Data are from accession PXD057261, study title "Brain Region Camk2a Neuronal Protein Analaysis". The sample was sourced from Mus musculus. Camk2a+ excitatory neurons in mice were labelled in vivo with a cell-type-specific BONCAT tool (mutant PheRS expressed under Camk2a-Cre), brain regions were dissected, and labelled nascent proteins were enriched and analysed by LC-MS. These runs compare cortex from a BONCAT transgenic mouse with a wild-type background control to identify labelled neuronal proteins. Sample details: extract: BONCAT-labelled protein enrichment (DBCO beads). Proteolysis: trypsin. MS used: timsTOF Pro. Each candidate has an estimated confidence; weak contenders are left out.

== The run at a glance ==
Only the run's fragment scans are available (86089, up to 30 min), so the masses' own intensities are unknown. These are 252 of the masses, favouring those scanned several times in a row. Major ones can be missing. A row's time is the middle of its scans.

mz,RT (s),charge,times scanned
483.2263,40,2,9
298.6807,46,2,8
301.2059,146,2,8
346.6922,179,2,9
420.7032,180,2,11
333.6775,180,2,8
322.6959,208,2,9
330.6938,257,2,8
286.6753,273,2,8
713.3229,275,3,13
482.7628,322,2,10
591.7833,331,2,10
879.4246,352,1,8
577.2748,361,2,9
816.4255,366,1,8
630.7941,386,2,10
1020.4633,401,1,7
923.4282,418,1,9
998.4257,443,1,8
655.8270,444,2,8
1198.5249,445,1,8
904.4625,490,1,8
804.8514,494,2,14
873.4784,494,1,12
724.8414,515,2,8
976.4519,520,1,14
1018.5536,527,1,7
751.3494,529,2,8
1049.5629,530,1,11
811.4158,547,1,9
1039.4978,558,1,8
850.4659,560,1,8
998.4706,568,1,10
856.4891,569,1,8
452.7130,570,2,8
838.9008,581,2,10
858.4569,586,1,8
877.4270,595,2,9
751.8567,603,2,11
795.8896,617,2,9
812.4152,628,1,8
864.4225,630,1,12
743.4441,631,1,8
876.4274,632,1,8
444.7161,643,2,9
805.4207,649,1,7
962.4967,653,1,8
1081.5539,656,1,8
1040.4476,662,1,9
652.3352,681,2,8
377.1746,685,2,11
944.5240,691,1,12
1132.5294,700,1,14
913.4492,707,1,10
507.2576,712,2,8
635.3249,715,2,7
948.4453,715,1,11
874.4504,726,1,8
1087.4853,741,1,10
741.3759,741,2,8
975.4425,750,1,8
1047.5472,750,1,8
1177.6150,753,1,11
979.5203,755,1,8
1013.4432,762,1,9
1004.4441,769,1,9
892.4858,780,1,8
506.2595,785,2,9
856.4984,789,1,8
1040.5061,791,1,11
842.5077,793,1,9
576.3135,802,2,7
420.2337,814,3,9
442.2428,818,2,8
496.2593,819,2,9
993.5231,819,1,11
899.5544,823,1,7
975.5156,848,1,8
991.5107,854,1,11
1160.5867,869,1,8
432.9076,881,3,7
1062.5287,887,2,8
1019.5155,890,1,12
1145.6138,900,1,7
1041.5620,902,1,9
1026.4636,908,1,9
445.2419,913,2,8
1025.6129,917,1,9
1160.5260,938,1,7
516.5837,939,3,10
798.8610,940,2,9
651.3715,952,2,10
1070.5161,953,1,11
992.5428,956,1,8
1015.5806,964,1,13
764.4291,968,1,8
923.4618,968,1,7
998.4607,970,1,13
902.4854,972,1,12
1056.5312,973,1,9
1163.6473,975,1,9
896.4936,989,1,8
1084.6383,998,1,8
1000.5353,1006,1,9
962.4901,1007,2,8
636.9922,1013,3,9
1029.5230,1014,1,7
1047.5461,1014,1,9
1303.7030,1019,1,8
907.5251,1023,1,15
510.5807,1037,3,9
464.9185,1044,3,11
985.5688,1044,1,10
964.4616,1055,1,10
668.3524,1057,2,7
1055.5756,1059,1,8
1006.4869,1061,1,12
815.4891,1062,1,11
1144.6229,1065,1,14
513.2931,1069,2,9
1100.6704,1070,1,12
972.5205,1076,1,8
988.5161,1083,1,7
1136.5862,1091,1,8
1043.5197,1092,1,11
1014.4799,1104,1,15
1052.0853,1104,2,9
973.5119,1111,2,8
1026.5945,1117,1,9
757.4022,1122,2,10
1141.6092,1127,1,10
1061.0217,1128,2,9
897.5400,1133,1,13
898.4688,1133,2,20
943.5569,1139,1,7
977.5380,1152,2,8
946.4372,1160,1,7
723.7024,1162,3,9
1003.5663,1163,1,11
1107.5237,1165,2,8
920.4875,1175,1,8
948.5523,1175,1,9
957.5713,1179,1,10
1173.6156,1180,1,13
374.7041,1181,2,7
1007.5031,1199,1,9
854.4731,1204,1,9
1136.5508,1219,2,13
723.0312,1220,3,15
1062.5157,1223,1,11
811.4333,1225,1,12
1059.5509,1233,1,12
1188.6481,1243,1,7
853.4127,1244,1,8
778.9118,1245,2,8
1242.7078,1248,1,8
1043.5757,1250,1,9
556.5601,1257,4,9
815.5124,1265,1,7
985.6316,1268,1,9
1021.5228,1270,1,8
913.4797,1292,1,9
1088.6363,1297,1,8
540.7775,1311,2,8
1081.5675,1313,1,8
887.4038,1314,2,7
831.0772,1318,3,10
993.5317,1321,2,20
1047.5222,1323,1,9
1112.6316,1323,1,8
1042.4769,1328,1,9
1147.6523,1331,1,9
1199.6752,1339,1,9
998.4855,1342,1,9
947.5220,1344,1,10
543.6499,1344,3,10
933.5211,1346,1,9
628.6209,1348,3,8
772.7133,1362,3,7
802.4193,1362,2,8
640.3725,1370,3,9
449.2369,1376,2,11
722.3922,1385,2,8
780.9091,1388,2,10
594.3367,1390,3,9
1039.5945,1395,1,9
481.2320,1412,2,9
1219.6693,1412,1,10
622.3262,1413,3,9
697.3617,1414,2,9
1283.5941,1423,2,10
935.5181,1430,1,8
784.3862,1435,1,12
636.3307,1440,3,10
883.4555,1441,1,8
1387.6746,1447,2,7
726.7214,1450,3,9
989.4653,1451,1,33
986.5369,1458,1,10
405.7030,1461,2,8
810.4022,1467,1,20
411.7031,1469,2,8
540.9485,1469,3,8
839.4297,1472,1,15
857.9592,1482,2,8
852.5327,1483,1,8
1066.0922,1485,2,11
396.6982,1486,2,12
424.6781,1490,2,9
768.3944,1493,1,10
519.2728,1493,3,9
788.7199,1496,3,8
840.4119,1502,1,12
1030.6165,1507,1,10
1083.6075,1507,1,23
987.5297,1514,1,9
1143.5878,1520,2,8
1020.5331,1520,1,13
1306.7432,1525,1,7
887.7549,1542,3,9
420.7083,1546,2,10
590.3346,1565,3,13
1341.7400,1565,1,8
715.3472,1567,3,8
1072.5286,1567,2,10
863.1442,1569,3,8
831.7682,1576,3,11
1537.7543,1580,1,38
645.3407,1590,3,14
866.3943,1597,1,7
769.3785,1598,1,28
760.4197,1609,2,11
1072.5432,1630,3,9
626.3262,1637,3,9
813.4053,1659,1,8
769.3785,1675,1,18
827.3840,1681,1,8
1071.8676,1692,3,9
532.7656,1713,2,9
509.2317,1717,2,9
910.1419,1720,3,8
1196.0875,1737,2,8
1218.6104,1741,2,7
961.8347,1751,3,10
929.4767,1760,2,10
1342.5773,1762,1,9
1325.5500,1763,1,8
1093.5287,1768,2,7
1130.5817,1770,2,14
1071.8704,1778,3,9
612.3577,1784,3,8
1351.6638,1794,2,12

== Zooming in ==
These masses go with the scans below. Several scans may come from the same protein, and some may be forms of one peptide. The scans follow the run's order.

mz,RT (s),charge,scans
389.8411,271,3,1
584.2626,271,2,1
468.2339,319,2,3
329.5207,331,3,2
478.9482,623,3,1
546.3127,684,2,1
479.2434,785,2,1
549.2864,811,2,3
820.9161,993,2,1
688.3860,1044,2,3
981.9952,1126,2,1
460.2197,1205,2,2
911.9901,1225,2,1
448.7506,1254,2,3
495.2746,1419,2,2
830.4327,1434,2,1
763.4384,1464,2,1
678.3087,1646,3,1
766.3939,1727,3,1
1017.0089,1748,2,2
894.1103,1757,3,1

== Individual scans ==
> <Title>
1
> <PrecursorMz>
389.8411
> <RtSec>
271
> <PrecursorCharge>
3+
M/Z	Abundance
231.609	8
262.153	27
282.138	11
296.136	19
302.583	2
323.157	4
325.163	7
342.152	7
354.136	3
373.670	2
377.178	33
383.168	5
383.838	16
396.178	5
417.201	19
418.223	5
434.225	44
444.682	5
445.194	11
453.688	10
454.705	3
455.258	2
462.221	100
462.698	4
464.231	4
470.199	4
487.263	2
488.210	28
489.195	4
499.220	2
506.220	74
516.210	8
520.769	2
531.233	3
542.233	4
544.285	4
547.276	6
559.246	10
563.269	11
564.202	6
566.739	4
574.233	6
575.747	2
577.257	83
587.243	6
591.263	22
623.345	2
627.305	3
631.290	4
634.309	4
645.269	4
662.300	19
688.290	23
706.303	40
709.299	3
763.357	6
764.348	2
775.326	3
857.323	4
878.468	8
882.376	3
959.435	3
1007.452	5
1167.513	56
Assigned peaks:
262.153: y(2)
296.136: b(5)²⁺
325.163: b(3)
377.178: y(3)
383.838: p-H2O³⁺
396.178: b(7)²⁺
434.225: a(4)
444.682: b(8)-H2O²⁺
445.194: b(4)-NH3
453.688: b(8)²⁺
462.221: b(4)
488.210: y(4)-H2O
489.195: y(4)-NH3
506.220: y(4)
559.246: y(5)-H2O
563.269: a(5)
574.233: b(5)-NH3
577.257: y(5)
591.263: b(5)
634.309: a(6)
645.269: b(6)-NH3
662.300: b(6)
688.290: y(6)-H2O
706.303: y(6)
882.376: y(8)-H2O
1167.513: p
Leading candidate: (pyro)-QRGHEAEDSR
Reliability: 0.99
From: Oxysterol-binding protein 1 (Osbp, Q3B7Z2)

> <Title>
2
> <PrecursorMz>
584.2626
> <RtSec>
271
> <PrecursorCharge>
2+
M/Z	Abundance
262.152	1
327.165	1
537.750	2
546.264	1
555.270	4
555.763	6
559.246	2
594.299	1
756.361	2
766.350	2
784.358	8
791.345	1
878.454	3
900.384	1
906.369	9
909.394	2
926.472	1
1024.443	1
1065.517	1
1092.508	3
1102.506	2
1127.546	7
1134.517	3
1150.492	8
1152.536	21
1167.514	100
Assigned peaks:
262.152: y(2)
559.246: y(5)-H2O
791.345: b(7)
900.384: y(8)
906.369: b(8)
1167.514: p
Leading candidate: (pyro)-QRGHEAEDSR
Reliability: 0.90
From: Oxysterol-binding protein 1 (Osbp, Q3B7Z2)

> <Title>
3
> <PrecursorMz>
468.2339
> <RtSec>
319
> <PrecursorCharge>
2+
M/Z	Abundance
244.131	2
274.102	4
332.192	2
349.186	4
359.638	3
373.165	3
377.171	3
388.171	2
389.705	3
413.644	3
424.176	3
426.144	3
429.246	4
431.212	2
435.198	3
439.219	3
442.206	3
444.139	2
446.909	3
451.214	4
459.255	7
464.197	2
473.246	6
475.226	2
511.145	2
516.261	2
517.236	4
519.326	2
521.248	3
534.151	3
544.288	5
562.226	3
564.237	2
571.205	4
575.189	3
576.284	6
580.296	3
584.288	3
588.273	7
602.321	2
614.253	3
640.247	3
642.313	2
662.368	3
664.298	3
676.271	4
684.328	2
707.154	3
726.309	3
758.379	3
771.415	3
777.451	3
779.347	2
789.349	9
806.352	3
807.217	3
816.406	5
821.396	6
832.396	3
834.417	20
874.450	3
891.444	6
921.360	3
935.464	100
Assigned peaks:
274.102: b(3)
516.261: y(4)-H2O
517.236: y(4)-NH3
562.226: b(5)
662.368: y(5)
676.271: b(6)
789.349: b(7)
816.406: y(7)-H2O
834.417: y(7)
935.464: p
Leading candidate: TGDKC(cam)NLK
Reliability: 0.95
From: Oxysterol-binding protein 1 (Osbp, Q3B7Z2)

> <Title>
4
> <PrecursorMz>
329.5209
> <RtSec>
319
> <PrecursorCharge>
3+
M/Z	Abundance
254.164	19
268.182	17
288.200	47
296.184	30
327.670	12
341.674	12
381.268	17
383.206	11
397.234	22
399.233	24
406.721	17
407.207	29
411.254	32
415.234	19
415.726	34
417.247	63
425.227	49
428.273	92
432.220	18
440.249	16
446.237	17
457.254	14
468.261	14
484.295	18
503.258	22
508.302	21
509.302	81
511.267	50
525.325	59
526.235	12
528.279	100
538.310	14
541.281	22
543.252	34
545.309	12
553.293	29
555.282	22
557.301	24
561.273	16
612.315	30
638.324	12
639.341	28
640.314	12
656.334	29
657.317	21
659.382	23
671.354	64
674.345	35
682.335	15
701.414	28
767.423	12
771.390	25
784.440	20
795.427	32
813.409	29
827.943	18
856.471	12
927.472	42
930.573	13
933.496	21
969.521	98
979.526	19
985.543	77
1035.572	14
Assigned peaks: nothing assigned
Leading candidate: unassigned

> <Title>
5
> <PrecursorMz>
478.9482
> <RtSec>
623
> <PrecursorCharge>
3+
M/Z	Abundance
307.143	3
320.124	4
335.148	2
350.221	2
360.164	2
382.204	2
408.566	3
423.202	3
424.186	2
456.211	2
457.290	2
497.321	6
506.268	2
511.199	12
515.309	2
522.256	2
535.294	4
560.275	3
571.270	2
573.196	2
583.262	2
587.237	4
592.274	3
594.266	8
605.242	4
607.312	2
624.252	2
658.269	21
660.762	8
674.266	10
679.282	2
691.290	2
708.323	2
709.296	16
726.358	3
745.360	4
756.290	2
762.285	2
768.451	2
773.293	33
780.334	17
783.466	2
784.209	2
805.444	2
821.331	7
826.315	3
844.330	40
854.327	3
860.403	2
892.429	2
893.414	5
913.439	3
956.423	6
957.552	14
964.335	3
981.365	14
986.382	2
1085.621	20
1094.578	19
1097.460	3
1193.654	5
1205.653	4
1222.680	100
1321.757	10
Assigned peaks:
350.221: b(3)
423.202: int. HGDI
457.290: y(7)²⁺
497.321: y(4)
783.466: y(6)-NH3
1085.621: y(9)
1205.653: y(10)-NH3
1222.680: y(10)
1321.757: y(11)
Leading candidate: LVHGDIFRPPRK
Reliability: 0.90
From: Transmembrane 9 superfamily member 2 (Tm9sf2, P58021)
Likely also present: IADFGM(ox)C(cam)K/2 at m/z 479.21, with y(2) 307.143, y(4) 511.199, y(5) 658.269, y(6) 773.293, y(7) 844.330

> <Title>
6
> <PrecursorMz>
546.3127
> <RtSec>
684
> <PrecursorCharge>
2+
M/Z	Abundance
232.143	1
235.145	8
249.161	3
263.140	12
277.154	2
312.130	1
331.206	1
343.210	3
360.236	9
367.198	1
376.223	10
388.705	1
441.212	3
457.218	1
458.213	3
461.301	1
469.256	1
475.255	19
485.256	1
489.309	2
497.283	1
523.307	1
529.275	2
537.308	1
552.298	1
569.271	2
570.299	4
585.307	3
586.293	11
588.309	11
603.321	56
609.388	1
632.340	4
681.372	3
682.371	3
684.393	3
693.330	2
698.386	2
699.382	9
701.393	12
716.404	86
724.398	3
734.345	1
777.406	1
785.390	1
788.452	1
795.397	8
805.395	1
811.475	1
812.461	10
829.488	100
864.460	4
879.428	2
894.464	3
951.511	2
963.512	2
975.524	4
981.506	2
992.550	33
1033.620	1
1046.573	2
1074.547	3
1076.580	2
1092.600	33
Assigned peaks:
235.145: a(2)
249.161: int. YL-CO
263.140: b(2)
277.154: int. YL
343.210: y(3)-NH3
360.236: y(3)
376.223: b(3)
457.218: int. QDGR
489.309: b(4)
537.308: p-H2O²⁺
585.307: y(5)-H2O
586.293: y(5)-NH3
603.321: y(5)
698.386: y(6)-H2O
699.382: y(6)-NH3
716.404: y(6)
811.475: y(7)-H2O
812.461: y(7)-NH3
829.488: y(7)
975.524: y(8)-NH3
992.550: y(8)
Leading candidate: VYLLQDGRK
Reliability: 0.99
From: Synaptotagmin-12 (Syt12, Q920N7)

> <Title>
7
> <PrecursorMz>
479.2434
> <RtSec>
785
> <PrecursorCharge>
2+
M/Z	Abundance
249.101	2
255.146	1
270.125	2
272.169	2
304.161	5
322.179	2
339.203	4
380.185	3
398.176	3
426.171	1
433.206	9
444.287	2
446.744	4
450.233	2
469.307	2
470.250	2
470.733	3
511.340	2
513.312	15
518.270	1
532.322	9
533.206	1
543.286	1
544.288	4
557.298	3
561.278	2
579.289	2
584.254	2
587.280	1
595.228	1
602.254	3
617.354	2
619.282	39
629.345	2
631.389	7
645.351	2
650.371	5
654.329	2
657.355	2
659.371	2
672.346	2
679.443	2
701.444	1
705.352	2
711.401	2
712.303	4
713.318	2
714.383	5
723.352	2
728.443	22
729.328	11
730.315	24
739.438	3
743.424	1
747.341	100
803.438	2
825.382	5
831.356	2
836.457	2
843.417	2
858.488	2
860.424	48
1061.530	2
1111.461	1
Assigned peaks:
304.161: y(2)
322.179: b(3)-NH3
339.203: b(3)
433.206: y(3)
470.733: p-NH3²⁺
602.254: y(4)-NH3
619.282: y(4)
654.329: b(5)
729.328: y(5)-H2O
730.315: y(5)-NH3
747.341: y(5)
860.424: y(6)
Leading candidate: PIQWEER
Reliability: 0.99
From: Isocitrate dehydrogenase [NAD] subunit alpha, mitochondrial (Idh3a, Q9D6R2)

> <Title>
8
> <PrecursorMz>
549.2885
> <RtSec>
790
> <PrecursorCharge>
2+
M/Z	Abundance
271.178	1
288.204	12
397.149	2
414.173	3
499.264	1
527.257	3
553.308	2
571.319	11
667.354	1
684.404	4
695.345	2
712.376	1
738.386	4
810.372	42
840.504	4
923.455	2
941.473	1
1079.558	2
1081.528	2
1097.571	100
Assigned peaks:
271.178: y(2)-NH3
288.204: y(2)
499.264: a(5)
527.257: b(5)
553.308: y(5)-H2O
571.319: y(5)
810.372: b(8)
923.455: b(9)
941.473: y(9)
1097.571: p
Leading candidate: RPGTDPGELR
Reliability: 0.90
From: Uncharacterized protein (Ttc17, Q8C229)

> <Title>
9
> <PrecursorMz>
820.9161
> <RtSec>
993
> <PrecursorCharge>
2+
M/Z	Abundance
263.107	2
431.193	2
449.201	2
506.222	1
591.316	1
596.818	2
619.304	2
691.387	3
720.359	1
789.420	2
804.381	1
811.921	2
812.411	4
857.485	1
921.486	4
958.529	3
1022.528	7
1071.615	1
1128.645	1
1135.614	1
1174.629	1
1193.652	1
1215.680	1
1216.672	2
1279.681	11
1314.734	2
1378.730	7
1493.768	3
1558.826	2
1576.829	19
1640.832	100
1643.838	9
Assigned peaks:
263.107: b(2)
431.193: b(4)-H2O
449.201: b(4)
506.222: b(5)
591.316: a(6)
596.818: y(10)²⁺
619.304: b(6)
691.387: y(5)
720.359: b(7)
811.921: p-H2O²⁺
812.411: p-NH3²⁺
857.485: y(7)-CH4SO
921.486: y(7)
958.529: y(8)-CH4SO
1022.528: y(8)
1071.615: y(9)-CH4SO
1135.614: y(9)
1174.629: y(10)-H2O
1279.681: y(11)
1314.734: y(12)-CH4SO
1378.730: y(12)
1493.768: y(13)
1640.832: p
Leading candidate: FDVSGLTTEQM(ox)LRK
Reliability: 0.99
From: Exopolyphosphatase PRUNE1 (Prune1, Q8BIW1)

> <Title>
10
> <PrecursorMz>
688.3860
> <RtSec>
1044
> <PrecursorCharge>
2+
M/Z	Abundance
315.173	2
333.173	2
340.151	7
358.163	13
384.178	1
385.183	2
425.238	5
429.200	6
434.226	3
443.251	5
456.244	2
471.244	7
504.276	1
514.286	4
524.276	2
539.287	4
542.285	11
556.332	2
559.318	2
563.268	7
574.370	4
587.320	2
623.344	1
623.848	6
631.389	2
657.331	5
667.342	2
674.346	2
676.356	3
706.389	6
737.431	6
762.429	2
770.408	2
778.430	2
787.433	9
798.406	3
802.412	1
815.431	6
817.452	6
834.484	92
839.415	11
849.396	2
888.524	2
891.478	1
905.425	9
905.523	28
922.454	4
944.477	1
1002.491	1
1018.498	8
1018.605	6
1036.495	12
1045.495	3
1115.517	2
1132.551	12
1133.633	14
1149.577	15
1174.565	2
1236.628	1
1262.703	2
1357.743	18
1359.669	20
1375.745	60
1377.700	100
Assigned peaks:
340.151: b(3)-H2O
358.163: b(3)
443.251: a(4)
471.244: b(4)
514.286: a(5)
524.276: b(5)-H2O
542.285: b(5)
574.370: y(5)
737.431: y(6)
802.412: b(7)
817.452: y(7)-NH3
834.484: y(7)
905.523: y(8)
1018.605: y(9)
1133.633: y(10)
Leading candidate: ELDLAPYGTLRK
Reliability: 0.99
From: Synaptotagmin-12 (Syt12, Q920N7)

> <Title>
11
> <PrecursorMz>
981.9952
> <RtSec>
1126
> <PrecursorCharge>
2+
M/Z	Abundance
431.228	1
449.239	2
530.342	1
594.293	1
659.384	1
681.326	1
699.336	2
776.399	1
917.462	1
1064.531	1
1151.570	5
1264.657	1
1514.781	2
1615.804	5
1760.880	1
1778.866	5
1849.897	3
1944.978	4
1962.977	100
Assigned peaks:
431.228: b(4)-H2O
449.239: b(4)
530.342: y(4)
594.293: b(5)-H2O
659.384: y(5)
681.326: b(6)-H2O
699.336: b(6)
917.462: y(7)
1064.531: y(8)
1151.570: y(9)
1264.657: y(10)
1615.804: y(13)
1778.866: y(14)
1849.897: y(15)
1962.977: p
Leading candidate: IAYTYSISFEEEKNIR
Reliability: 0.99
From: Transmembrane 9 superfamily member 2 (Tm9sf2, P58021)

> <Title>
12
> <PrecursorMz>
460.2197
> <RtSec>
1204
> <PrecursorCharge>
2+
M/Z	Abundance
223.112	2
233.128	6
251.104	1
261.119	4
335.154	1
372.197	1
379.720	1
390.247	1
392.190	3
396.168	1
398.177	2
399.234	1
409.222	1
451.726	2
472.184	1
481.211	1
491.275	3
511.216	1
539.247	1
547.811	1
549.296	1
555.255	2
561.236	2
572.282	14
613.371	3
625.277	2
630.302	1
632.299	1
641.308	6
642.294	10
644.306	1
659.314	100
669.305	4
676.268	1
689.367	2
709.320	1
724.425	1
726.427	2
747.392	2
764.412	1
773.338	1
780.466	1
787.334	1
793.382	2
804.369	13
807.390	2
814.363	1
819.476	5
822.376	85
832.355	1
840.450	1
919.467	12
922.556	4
Assigned peaks:
233.128: a(2)
251.104: int. YS
261.119: b(2)
392.190: y(3)-NH3
409.222: y(3)
511.216: b(4)
555.255: y(4)-NH3
561.236: int. YSYF
572.282: y(4)
641.308: y(5)-H2O
642.294: y(5)-NH3
659.314: y(5)
804.369: y(6)-H2O
822.376: y(6)
Leading candidate: PYSYFSR
Reliability: 0.95
From: Oxysterol-binding protein 1 (Osbp, Q3B7Z2)

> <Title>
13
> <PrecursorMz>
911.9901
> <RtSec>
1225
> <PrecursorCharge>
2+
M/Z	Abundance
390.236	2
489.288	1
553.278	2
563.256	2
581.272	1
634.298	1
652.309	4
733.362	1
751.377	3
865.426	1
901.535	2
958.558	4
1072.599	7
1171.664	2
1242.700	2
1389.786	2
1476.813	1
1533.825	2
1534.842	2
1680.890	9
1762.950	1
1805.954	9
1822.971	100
Assigned peaks:
390.236: y(3)
553.278: a(6)
563.256: b(6)-H2O
581.272: b(6)
634.298: b(7)-H2O
652.309: b(7)
733.362: b(8)-H2O
751.377: b(8)
865.426: b(9)
901.535: y(8)
958.558: y(9)
1072.599: y(10)
1171.664: y(11)
1242.700: y(12)
1389.786: y(13)
1476.813: y(14)
1533.825: y(15)
1680.890: y(16)
1822.971: p
Leading candidate: AAFGSFAVNGPTTLVDKK
Reliability: 0.99
From: Nuclear pore complex protein Nup50 (Nup50, Q9JIH2)

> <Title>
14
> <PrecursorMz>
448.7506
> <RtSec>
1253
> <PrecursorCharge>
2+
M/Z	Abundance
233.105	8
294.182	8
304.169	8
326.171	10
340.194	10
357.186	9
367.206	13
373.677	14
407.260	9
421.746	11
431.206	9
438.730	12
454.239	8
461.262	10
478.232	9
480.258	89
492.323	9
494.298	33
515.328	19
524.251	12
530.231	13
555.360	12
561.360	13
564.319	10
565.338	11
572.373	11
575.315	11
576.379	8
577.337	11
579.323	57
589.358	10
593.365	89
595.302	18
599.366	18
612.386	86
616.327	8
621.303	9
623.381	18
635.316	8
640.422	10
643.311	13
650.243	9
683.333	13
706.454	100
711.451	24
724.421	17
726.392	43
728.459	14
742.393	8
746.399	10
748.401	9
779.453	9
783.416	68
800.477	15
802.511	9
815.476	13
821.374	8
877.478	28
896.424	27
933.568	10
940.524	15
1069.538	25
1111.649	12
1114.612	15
Assigned peaks:
480.258: y(4)
564.319: b(5)
579.323: y(5)
726.392: y(6)
783.416: y(7)
Leading candidate: LGFVFTGR
Reliability: 0.99
From: Phospholipid-transporting ATPase IB (Atp8a2, P98200)

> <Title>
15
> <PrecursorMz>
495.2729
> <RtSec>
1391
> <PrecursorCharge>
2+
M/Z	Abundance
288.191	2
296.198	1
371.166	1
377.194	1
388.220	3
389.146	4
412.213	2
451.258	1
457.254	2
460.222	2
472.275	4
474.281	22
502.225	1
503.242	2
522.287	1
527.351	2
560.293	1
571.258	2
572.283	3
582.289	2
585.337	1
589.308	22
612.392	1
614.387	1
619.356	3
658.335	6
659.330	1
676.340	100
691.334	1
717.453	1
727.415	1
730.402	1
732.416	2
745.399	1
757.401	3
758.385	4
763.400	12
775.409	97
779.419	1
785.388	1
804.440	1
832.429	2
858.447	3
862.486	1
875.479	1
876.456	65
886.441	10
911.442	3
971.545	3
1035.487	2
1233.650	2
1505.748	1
Assigned peaks:
296.198: b(3)-H2O
389.146: int. SDW
457.254: y(3)-NH3
474.281: y(3)
502.225: int. SDWL
572.283: y(4)-NH3
589.308: y(4)
658.335: y(5)-H2O
676.340: y(5)
757.401: y(6)-H2O
758.385: y(6)-NH3
775.409: y(6)
858.447: y(7)-H2O
876.456: y(7)
Leading candidate: LTVSDWLR
Reliability: 0.99
From: CDGSH iron-sulfur domain-containing protein 2 (Cisd2, Q9CQB5)

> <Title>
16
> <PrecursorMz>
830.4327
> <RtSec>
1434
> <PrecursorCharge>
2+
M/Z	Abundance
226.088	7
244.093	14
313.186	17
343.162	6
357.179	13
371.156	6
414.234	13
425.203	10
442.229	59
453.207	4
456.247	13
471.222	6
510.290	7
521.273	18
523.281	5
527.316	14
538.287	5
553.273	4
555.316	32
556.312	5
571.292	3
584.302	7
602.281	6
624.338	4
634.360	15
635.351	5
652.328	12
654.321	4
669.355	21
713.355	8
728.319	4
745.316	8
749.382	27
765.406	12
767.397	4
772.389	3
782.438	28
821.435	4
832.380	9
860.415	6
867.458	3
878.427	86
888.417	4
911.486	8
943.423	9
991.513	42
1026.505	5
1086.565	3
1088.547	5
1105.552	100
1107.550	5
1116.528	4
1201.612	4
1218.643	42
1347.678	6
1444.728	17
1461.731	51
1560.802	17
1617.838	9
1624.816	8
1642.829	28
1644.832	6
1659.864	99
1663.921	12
Assigned peaks:
244.093: int. NE
313.186: b(3)
343.162: int. VNE
357.179: int. NEI
414.234: a(4)
425.203: b(4)-NH3
442.229: b(4)
456.247: int. VNEI
471.222: int. NEIN
521.273: y(4)
527.316: a(5)
538.287: b(5)-NH3
553.273: y(9)²⁺
555.316: b(5)
634.360: y(5)
652.328: b(6)-NH3
669.355: b(6)
749.382: y(6)
765.406: b(7)-NH3
772.389: y(13)-NH3²⁺
782.438: b(7)
821.435: p-H2O²⁺
860.415: y(7)-H2O
878.427: y(7)
911.486: b(8)
991.513: y(8)
1026.505: b(9)
1105.552: y(9)
1201.612: y(10)-NH3
1218.643: y(10)
1347.678: y(11)
1461.731: y(12)
1560.802: y(13)
1659.864: p
Leading candidate: VVNEINIEDLC(cam)LTK
Reliability: 0.99
From: CDGSH iron-sulfur domain-containing protein 2 (Cisd2, Q9CQB5)

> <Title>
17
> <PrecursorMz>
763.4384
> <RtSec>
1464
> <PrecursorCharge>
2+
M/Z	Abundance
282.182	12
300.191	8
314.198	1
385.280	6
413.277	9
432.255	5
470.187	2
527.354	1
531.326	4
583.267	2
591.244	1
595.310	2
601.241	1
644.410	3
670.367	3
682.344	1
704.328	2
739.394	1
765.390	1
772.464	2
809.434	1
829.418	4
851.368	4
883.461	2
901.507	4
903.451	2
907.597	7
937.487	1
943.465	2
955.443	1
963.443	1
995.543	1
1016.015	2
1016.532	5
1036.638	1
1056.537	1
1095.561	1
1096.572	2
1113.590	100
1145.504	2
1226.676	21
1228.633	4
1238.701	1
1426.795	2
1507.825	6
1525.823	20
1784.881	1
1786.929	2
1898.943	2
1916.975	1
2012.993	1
Assigned peaks:
282.182: b(3)-H2O
300.191: b(3)
385.280: a(4)
413.277: b(4)
432.255: y(4)
470.187: int. PDEQ
531.326: y(5)
644.410: y(6)
682.344: int. PDEQIV
772.464: y(7)
901.507: y(8)
995.543: b(9)
1016.532: y(9)
1096.572: y(10)-NH3
1113.590: y(10)
1226.676: y(11)
1426.795: y(13)
Leading candidate: VSLLPDEQIVGISR
Reliability: 0.99
From: Synaptotagmin-12 (Syt12, Q920N7)
Likely also present: LM(ox)NESLM(ox)LVTALNPHIGYDK/3 at m/z 764.39, with b(5) 591.244, y(5) 595.310, b(6) 704.328, y(7) 829.418, b(7) 851.368, y(8) 943.465, y(11) 1228.633, y(17) 1916.975

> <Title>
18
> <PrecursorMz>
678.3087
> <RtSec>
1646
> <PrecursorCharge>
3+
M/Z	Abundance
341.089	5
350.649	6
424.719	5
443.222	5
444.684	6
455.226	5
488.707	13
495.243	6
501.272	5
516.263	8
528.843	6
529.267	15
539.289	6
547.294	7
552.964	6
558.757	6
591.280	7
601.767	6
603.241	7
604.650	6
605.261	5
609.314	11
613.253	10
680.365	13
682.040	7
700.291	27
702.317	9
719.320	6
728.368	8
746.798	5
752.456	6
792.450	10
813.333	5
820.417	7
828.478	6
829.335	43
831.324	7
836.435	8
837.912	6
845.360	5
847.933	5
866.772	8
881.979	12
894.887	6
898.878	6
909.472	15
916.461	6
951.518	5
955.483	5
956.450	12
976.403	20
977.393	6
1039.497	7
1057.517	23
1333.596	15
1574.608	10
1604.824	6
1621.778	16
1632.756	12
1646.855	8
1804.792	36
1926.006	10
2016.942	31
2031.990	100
Assigned peaks:
350.649: y(5)²⁺
443.222: b(7)²⁺
488.707: y(7)²⁺
529.267: b(9)²⁺
613.253: y(4)
700.291: y(5)
702.317: b(12)-NH3²⁺
829.335: y(6)
956.450: b(8)
976.403: y(7)
1039.497: b(9)-H2O
1057.517: b(9)
1804.792: y(14)
Leading candidate: DLLEREEATFESC(cam)FMR
Reliability: 0.90
From: Synaptotagmin-12 (Syt12, Q920N7)

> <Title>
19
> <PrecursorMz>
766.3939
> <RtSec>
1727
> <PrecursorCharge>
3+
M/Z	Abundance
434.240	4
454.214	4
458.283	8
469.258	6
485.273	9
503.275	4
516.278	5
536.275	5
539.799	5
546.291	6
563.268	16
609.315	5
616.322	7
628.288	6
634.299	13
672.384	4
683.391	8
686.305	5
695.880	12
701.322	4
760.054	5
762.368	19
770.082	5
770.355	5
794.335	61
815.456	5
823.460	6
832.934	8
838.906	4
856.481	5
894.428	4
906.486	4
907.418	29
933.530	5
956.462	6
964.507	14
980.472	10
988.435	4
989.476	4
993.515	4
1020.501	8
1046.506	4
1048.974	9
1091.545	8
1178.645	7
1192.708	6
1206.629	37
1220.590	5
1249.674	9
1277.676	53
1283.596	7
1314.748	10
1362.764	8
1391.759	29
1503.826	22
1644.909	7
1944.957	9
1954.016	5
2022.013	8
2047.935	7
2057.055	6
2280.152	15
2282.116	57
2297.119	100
Assigned peaks:
454.214: y(8)²⁺
485.273: b(5)
563.268: y(5)
634.299: y(6)
695.880: b(14)²⁺
794.335: y(7)
907.418: y(8)
964.507: b(10)
1020.501: y(9)
1091.545: y(10)
1178.645: a(12)
1206.629: b(12)
1220.590: y(11)
1249.674: a(13)
1277.676: b(13)
1503.826: b(15)
2022.013: b(20)
Leading candidate: KEGGLPEGPVLEALLC(cam)AETGEK
Reliability: 0.90
From: Zinc finger protein neuro-d4 (Dpf1, Q9QX66)

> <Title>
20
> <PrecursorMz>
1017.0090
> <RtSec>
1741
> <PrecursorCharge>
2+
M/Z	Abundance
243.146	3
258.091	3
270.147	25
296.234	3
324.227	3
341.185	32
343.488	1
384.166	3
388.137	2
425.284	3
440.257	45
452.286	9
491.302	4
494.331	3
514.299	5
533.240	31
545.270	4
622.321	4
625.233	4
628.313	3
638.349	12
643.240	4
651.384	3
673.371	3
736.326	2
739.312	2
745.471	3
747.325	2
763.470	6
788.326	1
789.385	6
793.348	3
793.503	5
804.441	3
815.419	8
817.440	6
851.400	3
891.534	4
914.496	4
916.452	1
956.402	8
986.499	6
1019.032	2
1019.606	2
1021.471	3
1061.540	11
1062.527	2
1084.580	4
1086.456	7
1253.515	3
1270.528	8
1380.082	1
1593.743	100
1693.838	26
Assigned peaks:
258.091: int. PC(cam)
270.147: b(3)
324.227: int. PLI
341.185: b(4)
440.257: b(5)
452.286: int. PLIQ
533.240: y(4)
628.313: y(5)-H2O
638.349: int. PLIQGE
745.471: b(8)-H2O
763.470: b(8)
793.348: y(6)
891.534: b(9)
1021.471: y(8)-CH4SO
1253.515: y(10)-NH3
1270.528: y(10)
1593.743: y(13)
Leading candidate: (fo)-AIGAVPLIQGEYM(ox)IPC(cam)EK
Reliability: 0.40
From: Cathepsin D (Ctsd, P18242), if the peptide is right

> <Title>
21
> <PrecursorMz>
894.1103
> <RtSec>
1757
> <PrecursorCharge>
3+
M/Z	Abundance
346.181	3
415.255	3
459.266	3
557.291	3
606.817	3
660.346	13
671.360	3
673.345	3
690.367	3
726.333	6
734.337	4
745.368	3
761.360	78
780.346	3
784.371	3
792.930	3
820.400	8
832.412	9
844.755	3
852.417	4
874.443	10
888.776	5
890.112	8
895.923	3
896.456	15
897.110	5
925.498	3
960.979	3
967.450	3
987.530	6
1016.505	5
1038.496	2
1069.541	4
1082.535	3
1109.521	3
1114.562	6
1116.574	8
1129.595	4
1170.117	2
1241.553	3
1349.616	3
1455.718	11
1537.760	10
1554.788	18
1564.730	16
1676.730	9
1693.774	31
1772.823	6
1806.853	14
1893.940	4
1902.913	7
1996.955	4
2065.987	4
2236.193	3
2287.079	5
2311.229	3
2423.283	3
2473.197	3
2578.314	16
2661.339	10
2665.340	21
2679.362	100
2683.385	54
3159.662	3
Assigned peaks:
415.255: b(4)
606.817: y(10)-NH3²⁺
673.345: b(6)
761.360: y(6)
820.400: b(7)
874.443: y(7)
967.450: b(8)
987.530: y(8)
1038.496: b(9)
1109.521: b(10)
1116.574: y(9)
1564.730: b(14)
1676.730: b(15)-NH3
1693.774: b(15)
1806.853: b(16)
1902.913: b(17)-NH3
Leading candidate: LTSLEEFM(ox)AANNNLELIPESLC(cam)R
Reliability: 0.90
From: Protein flightless-1 homolog (Flii, Q9JJ28)

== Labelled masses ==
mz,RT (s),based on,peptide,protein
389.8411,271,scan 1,(pyro)-QRGHEAEDSR,Osbp
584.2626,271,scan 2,(pyro)-QRGHEAEDSR,Osbp
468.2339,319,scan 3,TGDKC(cam)NLK,Osbp
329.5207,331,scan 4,no label,-
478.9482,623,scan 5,LVHGDIFRPPRK,Tm9sf2
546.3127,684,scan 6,VYLLQDGRK,Syt12
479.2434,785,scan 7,PIQWEER,Idh3a
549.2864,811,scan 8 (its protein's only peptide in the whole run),RPGTDPGELR,Ttc17 (rests on one peptide)
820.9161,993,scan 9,FDVSGLTTEQM(ox)LRK,Prune1
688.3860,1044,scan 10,ELDLAPYGTLRK,Syt12
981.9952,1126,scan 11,IAYTYSISFEEEKNIR,Tm9sf2
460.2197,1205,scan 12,PYSYFSR,Osbp
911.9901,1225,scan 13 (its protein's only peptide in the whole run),AAFGSFAVNGPTTLVDKK,Nup50 (rests on one peptide)
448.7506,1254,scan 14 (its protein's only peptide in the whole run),LGFVFTGR,Atp8a2 (rests on one peptide)
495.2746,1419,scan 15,LTVSDWLR,Cisd2
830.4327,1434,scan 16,VVNEINIEDLC(cam)LTK,Cisd2
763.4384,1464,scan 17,VSLLPDEQIVGISR,Syt12
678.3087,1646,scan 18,DLLEREEATFESC(cam)FMR,Syt12
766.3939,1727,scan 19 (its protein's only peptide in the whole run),KEGGLPEGPVLEALLC(cam)AETGEK,Dpf1 (rests on one peptide)
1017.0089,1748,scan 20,(fo)-AIGAVPLIQGEYM(ox)IPC(cam)EK (only a guess),"Ctsd, if the peptide is right"
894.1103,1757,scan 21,LTSLEEFM(ox)AANNNLELIPESLC(cam)R,Flii

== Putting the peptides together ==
- Scans 1, 2, 3 and 12: 3 peptides of Oxysterol-binding protein 1 (Osbp, Q3B7Z2). These scans cover residues 603-610, 613-619 and 666-675 of its 805 residues.
- Scans 5 and 11: 2 peptides of Transmembrane 9 superfamily member 2 (Tm9sf2, P58021). These scans cover residues 266-281 and 349-360 of its 662 residues.
- Scans 6, 10, 17 and 18: 4 peptides of Synaptotagmin-12 (Syt12, Q920N7). These scans cover residues 119-130, 178-207 and 325-333 of its 421 residues.
- Scans 15 and 16: 2 peptides of CDGSH iron-sulfur domain-containing protein 2 (Cisd2, Q9CQB5). These scans cover residues 33-40 and 82-95 of its 135 residues.